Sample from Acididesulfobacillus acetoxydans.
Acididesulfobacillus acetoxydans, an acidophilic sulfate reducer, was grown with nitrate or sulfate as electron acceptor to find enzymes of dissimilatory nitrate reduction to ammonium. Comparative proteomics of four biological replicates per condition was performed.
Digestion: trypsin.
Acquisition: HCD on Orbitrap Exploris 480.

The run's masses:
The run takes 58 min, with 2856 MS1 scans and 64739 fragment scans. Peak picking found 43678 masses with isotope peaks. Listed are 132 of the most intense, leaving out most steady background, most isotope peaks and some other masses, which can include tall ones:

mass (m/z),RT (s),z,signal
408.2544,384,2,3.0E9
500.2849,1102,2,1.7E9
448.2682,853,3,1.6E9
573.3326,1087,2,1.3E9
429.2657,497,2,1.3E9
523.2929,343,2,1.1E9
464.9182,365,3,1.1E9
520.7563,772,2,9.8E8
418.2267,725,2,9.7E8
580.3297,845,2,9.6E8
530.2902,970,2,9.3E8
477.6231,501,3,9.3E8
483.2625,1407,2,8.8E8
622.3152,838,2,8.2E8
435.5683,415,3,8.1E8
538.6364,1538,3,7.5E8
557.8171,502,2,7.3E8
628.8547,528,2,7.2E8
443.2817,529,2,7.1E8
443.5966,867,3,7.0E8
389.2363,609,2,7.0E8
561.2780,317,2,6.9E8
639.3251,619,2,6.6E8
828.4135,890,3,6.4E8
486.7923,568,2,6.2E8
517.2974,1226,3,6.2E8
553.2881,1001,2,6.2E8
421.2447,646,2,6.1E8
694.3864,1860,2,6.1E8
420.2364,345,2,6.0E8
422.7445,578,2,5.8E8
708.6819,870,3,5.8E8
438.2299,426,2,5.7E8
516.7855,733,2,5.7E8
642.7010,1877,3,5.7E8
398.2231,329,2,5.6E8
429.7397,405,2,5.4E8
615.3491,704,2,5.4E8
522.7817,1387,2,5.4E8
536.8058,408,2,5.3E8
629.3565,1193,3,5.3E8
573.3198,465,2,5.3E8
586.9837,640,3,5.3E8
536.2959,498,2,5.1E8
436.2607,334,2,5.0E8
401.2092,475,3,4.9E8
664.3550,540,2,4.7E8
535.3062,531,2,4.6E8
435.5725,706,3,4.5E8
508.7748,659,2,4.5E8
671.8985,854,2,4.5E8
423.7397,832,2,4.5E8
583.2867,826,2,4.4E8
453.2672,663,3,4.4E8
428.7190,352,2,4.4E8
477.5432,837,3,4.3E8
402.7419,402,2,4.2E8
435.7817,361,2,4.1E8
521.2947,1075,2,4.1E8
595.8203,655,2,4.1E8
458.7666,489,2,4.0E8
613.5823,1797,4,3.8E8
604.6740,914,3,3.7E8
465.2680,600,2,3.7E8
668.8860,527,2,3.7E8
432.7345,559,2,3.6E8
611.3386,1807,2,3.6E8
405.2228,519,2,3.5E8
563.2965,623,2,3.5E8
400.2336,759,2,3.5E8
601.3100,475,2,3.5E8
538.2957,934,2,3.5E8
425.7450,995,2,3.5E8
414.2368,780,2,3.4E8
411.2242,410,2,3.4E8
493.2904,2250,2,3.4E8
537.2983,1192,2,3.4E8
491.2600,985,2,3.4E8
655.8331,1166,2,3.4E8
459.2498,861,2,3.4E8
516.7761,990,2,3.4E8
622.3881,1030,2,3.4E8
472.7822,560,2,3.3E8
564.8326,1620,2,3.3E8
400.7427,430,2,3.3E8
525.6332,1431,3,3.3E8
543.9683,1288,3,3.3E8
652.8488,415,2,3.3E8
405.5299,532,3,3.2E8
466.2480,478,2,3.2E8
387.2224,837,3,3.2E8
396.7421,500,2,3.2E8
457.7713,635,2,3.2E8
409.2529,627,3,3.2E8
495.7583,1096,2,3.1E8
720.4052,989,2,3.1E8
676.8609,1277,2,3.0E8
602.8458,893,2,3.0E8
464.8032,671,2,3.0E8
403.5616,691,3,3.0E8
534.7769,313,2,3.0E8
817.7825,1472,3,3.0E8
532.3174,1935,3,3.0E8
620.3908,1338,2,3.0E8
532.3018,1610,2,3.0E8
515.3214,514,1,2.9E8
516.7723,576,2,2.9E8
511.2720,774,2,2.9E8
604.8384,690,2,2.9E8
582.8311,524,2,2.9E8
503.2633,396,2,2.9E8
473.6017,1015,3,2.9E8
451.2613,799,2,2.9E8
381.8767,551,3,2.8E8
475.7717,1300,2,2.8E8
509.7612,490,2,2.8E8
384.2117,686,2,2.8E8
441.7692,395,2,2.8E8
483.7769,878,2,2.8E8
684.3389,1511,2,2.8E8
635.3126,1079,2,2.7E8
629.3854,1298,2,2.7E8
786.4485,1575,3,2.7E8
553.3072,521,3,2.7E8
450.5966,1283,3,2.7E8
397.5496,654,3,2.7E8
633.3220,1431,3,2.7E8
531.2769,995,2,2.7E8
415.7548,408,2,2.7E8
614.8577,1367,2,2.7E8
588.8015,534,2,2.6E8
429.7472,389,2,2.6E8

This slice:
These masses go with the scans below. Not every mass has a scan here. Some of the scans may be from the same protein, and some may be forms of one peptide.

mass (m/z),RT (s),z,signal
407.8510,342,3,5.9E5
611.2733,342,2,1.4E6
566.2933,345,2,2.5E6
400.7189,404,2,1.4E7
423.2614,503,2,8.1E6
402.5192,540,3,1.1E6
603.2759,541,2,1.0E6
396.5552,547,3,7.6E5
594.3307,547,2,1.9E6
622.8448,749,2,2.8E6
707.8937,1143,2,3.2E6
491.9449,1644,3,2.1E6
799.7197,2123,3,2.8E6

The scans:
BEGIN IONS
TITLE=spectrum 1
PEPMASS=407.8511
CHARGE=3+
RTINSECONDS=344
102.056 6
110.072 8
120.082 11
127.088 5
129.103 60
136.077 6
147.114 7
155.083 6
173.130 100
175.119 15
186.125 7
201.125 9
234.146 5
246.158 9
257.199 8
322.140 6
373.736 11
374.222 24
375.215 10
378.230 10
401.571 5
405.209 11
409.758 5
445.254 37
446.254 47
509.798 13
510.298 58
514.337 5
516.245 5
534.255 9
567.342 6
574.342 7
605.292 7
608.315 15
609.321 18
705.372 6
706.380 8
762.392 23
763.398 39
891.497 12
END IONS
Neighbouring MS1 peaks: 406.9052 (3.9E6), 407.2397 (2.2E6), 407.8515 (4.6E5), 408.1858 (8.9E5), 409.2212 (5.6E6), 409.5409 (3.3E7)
Proposed peptide: GM[Oxidation]HFQAEGNSK
Match confidence: 0.90
Protein: OsmC protein (DEACI_2535, A0A8S0Y3A5)
Fragment ions:
- y1, 147.114
- y2, 234.146
- y4, 405.209
- y5, 534.255
- y6, 605.292
- y1-H2O, 129.103
- y5-H2O, 516.245
- immonium E, 102.056
- immonium H, 110.072
- immonium F, 120.082
Likely interfering peptide: SLKKGPYAQAR, 3+, precursor 406.91. Ions: y1 175.119, b2 201.125, y2 246.158, y4 445.254, b5 514.337, y5 608.315, y6 705.372, y7 762.392

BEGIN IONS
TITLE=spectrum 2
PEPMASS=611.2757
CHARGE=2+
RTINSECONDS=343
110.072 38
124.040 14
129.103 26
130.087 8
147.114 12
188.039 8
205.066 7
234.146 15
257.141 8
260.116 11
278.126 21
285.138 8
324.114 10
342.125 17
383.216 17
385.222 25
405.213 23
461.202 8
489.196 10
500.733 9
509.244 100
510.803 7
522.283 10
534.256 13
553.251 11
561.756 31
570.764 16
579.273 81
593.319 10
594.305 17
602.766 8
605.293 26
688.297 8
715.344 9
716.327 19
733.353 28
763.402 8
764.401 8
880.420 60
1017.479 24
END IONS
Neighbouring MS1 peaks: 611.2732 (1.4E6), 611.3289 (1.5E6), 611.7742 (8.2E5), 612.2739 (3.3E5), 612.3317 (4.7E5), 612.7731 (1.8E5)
The same neutral mass as scan 1, at another charge and at about the same time. Recurring here: that scan's y1, y2, y4, y5 and y6.
Proposed peptide: GM[Oxidation]HFQAEGNSK
Match confidence: 0.99
Protein: OsmC protein (DEACI_2535, A0A8S0Y3A5)
Fragment ions:
- y1, 147.114
- y2, 234.146
- y4, 405.213
- y5, 534.256
- y6, 605.293
- y7, 733.353
- y8, 880.420
- y9, 1017.479
- y9++, 509.244
- b2, 205.066
- b3, 342.125
- b4, 489.196
- b6, 688.297
- y1-H2O, 129.103
- y1-NH3, 130.087
- y7-H2O, 715.344
- y7-NH3, 716.327
- y9-NH3++, 500.733
- b3-CH4SO, 278.126
- b3-H2O, 324.114
- a4, 461.202
- prec-CH4SO++, 579.273
- prec-NH3++, 602.766
- internal HF-CO, 257.141
- internal HF, 285.138
- immonium H, 110.072

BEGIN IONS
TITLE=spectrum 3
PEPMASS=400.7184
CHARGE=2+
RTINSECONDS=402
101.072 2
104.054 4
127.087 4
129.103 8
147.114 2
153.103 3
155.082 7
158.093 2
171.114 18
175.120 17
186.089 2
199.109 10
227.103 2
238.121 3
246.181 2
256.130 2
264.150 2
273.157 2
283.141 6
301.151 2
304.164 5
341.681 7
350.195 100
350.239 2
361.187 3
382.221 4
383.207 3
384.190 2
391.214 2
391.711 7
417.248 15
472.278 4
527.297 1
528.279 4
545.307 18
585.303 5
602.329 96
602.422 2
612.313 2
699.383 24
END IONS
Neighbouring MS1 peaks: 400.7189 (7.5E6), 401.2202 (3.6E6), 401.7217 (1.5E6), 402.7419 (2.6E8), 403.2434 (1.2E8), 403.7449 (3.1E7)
Proposed peptide: TPGQIER
Match confidence: 0.99
Protein: Methionine aminopeptidase (map, A0A8S0VVW3)
Fragment ions:
- y1, 175.120
- y2, 304.164
- y3, 417.248
- y4, 545.307
- y4++, 273.157
- y5, 602.329
- y6, 699.383
- y6++, 350.195
- b2, 199.109
- b3, 256.130
- b4, 384.190
- y1-NH3, 158.093
- y4-H2O, 527.297
- y4-NH3, 528.279
- y4-H2O++, 264.150
- y5-NH3, 585.303
- y6-NH3++, 341.681
- b3-H2O, 238.121
- a2, 171.114
- prec-H2O++, 391.711
- internal PG-CO, 127.087
- internal PG, 155.082
- internal GQ, 186.089
- internal PGQ, 283.141
- immonium Q, 101.072

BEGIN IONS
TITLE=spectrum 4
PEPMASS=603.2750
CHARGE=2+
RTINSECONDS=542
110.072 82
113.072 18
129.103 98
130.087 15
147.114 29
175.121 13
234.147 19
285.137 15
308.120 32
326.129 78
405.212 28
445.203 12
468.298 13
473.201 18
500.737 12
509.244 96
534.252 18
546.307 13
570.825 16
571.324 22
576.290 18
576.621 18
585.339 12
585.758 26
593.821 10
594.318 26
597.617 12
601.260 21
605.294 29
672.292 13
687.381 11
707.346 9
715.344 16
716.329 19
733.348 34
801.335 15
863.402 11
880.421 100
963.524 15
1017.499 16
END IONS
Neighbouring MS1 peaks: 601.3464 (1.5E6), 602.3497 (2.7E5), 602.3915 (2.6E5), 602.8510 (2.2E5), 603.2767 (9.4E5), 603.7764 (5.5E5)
Against scan 1, the neutral mass is about 16.00 Da lighter. The peaks in common include that scan's y1, y2, y4, y5 and y6.
Proposed peptide: GMHFQAEGNSK
Match confidence: 0.99
Protein: OsmC protein (DEACI_2535, A0A8S0Y3A5)
Fragment ions:
- y1, 147.114
- y2, 234.147
- y4, 405.212
- y5, 534.252
- y6, 605.294
- y7, 733.348
- y8, 880.421
- y9++, 509.244
- b3, 326.129
- b4, 473.201
- b5, 601.260
- b6, 672.292
- b7, 801.335
- y1-H2O, 129.103
- y1-NH3, 130.087
- y7-H2O, 715.344
- y7-NH3, 716.329
- y8-NH3, 863.402
- y9-NH3++, 500.737
- b3-H2O, 308.120
- a4, 445.203
- internal HF, 285.137
- immonium H, 110.072

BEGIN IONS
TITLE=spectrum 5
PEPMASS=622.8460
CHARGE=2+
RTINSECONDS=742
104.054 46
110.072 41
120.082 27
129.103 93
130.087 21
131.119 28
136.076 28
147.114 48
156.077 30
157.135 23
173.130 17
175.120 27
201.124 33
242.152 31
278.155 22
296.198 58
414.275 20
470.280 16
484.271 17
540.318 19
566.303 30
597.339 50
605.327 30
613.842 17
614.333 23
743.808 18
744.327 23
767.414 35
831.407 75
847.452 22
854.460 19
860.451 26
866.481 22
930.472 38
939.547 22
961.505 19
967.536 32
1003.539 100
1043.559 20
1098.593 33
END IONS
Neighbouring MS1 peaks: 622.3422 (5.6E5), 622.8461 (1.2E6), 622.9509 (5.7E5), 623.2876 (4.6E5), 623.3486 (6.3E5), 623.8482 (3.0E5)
Proposed peptide: LQGVGRENLMK
Match confidence: 0.99
Protein: DNA replication initiation control protein YabA (DEACI_0502, A0A8S0W1T5)
Fragment ions:
- y1, 147.114
- y2, 278.155
- y7, 847.452
- y9, 1003.539
- y10++, 566.303
- b2, 242.152
- b8, 854.460
- b9, 967.536
- b9++, 484.271
- b10, 1098.593
- y1-H2O, 129.103
- y1-NH3, 130.087
- a9, 939.547
- prec-H2O++, 613.842
- prec-NH3++, 614.333
- immonium M, 104.054
Likely interfering peptide: VTIVSM[Oxidation]GPPQAK, 2+, precursor 622.34. Ions: b2 201.124, y5 540.318, y6 597.339, y8 831.407, y9 930.472, y10 1043.559

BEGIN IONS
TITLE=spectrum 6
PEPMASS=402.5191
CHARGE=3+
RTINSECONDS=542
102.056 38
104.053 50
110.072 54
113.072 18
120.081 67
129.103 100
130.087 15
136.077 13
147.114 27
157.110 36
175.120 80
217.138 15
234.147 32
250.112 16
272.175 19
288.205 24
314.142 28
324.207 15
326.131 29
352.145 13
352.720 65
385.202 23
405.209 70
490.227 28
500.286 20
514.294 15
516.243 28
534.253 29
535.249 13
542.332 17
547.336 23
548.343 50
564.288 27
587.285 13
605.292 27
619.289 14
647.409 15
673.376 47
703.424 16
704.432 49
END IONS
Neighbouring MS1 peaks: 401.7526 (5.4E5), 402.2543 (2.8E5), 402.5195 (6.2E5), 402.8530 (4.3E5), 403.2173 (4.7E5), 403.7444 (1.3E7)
Same neutral mass as scan 4, in a different charge state and at about the same time. Shared peaks include that scan's b3, y1, y2, y4, y5 and y6.
Proposed peptide: GMHFQAEGNSK
Match confidence: 0.99
Protein: OsmC protein (DEACI_2535, A0A8S0Y3A5)
Fragment ions:
- y1, 147.114
- y2, 234.147
- y4, 405.209
- y5, 534.253
- y6, 605.292
- b3, 326.131
- y1-H2O, 129.103
- y1-NH3, 130.087
- y5-H2O, 516.243
- y6-H2O, 587.285
- immonium E, 102.056
- immonium M, 104.053
- immonium H, 110.072
- immonium F, 120.081

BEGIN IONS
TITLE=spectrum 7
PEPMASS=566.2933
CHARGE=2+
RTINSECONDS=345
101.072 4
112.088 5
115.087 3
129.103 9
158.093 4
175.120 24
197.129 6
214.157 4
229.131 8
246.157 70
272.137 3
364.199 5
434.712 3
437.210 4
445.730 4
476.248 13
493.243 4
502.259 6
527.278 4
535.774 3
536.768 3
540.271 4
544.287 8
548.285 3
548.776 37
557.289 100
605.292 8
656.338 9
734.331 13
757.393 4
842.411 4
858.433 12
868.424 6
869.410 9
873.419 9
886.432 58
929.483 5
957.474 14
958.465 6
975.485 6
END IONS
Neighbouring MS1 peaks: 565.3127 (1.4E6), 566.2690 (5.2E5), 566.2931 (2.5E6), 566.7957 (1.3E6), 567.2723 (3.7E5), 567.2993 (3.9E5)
Proposed peptide: QLREETEAR
Match confidence: 0.99
Protein: Uncharacterized protein (DEACI_1442, A0A8S0WYI1)
Fragment ions:
- y1, 175.120
- y2, 246.157
- y4, 476.248
- y5, 605.292
- y6, 734.331
- y8++, 502.259
- b5, 656.338
- b6, 757.393
- b7, 886.432
- b8, 957.474
- y1-NH3, 158.093
- y2-NH3, 229.131
- y7-NH3, 873.419
- y7-NH3++, 437.210
- b7-H2O, 868.424
- b7-NH3, 869.410
- b7-H2O++, 434.712
- a1, 101.072
- a2, 214.157
- a7, 858.433
- prec-H2O++, 557.289
- immonium R-NH3, 112.088

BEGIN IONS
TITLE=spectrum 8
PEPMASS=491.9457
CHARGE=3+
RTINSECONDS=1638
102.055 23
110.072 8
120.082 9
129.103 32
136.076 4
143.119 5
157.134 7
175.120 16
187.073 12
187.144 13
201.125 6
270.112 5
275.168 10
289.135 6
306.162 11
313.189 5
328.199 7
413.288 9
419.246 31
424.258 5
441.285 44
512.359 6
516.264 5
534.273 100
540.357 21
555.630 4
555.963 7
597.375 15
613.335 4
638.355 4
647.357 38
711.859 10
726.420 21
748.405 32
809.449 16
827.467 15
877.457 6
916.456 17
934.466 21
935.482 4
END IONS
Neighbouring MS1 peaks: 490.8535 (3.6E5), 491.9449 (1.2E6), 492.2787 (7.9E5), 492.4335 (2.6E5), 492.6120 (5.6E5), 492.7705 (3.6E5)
Proposed peptide: KAGAIVGETLDLMR
Match confidence: 0.99
Protein: Methionine aminopeptidase (map, A0A8S0VVW3)
Fragment ions:
- y1, 175.120
- y2, 306.162
- y3, 419.246
- y4, 534.273
- y5, 647.357
- y6, 748.405
- y7, 877.457
- y8, 934.466
- b4, 328.199
- b5, 441.285
- b6, 540.357
- b7, 597.375
- b8, 726.420
- b9, 827.467
- y2-NH3, 289.135
- y4-H2O, 516.264
- y8-H2O, 916.456
- b3-H2O++, 120.082
- b5-NH3, 424.258
- b9-H2O, 809.449
- a5, 413.288
- a6, 512.359
- internal GE, 187.073
- internal AGAI, 313.189
- immonium E, 102.055

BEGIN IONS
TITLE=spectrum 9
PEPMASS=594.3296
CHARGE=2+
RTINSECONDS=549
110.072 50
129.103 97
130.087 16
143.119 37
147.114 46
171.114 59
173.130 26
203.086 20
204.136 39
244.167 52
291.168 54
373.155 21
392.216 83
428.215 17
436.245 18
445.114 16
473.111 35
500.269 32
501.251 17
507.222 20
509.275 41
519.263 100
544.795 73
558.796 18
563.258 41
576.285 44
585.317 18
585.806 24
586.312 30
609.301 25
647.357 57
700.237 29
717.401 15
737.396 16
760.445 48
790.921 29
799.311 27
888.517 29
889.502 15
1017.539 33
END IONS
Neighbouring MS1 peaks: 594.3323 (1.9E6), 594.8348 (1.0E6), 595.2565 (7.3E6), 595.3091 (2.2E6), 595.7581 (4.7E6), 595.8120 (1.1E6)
Proposed peptide: VAEQLKPSGMK
Match confidence: 0.99
Protein: N-acetylmuramoyl-L-alanine amidase (DEACI_0509, A0A8S0Y1S1)
Fragment ions:
- y1, 147.114
- y5, 519.263
- y6, 647.357
- y7, 760.445
- y9, 1017.539
- y9++, 509.275
- y10++, 544.795
- b2, 171.114
- b4, 428.215
- y1-H2O, 129.103
- y1-NH3, 130.087
- y5-H2O, 501.251
- y8-NH3++, 436.245
- y9-H2O++, 500.269
- a2, 143.119
- prec-H2O++, 585.317
- internal PSGM, 373.155

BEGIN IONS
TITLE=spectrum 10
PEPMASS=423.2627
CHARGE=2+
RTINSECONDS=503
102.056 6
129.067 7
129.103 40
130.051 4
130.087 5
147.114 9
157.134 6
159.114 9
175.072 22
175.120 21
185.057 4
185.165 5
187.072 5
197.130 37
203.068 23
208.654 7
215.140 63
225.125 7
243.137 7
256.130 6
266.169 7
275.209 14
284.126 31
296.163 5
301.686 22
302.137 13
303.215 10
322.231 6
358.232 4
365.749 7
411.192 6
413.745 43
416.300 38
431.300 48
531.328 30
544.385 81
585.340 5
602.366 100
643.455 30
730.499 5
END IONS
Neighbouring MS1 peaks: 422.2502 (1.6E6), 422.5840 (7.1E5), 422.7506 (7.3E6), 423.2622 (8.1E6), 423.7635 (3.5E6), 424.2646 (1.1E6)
Proposed peptide: DSVLGVKK
Match confidence: 0.99
Protein: Metallophosphoesterase (DEACI_0365, A0A8S0X6F9)
Fragment ions:
- y1, 147.114
- y2, 275.209
- y4, 431.300
- y5, 544.385
- y6, 643.455
- y6++, 322.231
- y7++, 365.749
- b2, 203.068
- b3, 302.137
- y1-H2O, 129.103
- y1-NH3, 130.087
- b2-H2O, 185.057
- b3-H2O, 284.126
- a2, 175.072

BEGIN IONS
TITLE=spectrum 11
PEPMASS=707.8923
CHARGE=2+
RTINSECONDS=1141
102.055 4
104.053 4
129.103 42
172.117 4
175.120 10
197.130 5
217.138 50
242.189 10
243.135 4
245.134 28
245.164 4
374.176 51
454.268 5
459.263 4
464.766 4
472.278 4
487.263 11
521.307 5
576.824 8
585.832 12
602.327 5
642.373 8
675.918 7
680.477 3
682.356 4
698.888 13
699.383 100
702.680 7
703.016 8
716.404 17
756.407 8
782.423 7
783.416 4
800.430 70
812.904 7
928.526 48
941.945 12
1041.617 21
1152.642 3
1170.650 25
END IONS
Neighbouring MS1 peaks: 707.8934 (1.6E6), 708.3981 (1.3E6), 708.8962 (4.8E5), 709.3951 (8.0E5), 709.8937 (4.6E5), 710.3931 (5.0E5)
Against scan 3, the neutral mass is about 614.35 Da heavier. Recurring here: that scan's y1, y5 and y6.
Proposed peptide: MIELKTPGQIER
Match confidence: 0.99
Protein: Methionine aminopeptidase (map, A0A8S0VVW3)
Fragment ions:
- y1, 175.120
- y5, 602.327
- y6, 699.383
- y7, 800.430
- y8, 928.526
- y8++, 464.766
- y9, 1041.617
- y9++, 521.307
- y10, 1170.650
- y10++, 585.832
- y11++, 642.373
- b2, 245.134
- b3, 374.176
- b4, 487.263
- b6, 716.404
- y6-NH3, 682.356
- y7-H2O, 782.423
- y10-H2O, 1152.642
- y10-H2O++, 576.824
- a2, 217.138
- a4, 459.263
- prec-H2O++, 698.888
- internal LK, 242.189
- internal IE, 243.135
- internal ELKT, 472.278
- immonium E, 102.055
- immonium M, 104.053

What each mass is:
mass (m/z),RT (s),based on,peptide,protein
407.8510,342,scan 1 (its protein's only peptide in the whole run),GM[Oxidation]HFQAEGNSK,OsmC protein (A0A8S0Y3A5) (rests on one peptide)
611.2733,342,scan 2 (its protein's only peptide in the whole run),GM[Oxidation]HFQAEGNSK,OsmC protein (A0A8S0Y3A5) (rests on one peptide)
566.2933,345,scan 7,QLREETEAR,Uncharacterized protein (A0A8S0WYI1)
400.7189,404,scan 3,TPGQIER,map
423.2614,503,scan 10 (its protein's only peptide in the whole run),DSVLGVKK,Metallophosphoesterase (A0A8S0X6F9) (rests on one peptide)
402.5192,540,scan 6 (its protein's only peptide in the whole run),GMHFQAEGNSK,OsmC protein (A0A8S0Y3A5) (rests on one peptide)
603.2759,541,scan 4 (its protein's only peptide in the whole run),GMHFQAEGNSK,OsmC protein (A0A8S0Y3A5) (rests on one peptide)
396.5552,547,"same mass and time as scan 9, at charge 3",VAEQLKPSGMK,N-acetylmuramoyl-L-alanine amidase (A0A8S0Y1S1)
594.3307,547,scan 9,VAEQLKPSGMK,N-acetylmuramoyl-L-alanine amidase (A0A8S0Y1S1)
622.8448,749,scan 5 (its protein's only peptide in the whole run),LQGVGRENLMK,DNA replication initiation control protein YabA (A0A8S0W1T5) (rests on one peptide)
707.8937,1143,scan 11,MIELKTPGQIER,map
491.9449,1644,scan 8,KAGAIVGETLDLMR,map
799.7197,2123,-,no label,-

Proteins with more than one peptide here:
- Scans 3, 8 and 11: 3 peptides of Methionine aminopeptidase (map, A0A8S0VVW3). These scans cover residues 1-12 and 15-28 of its 248 residues.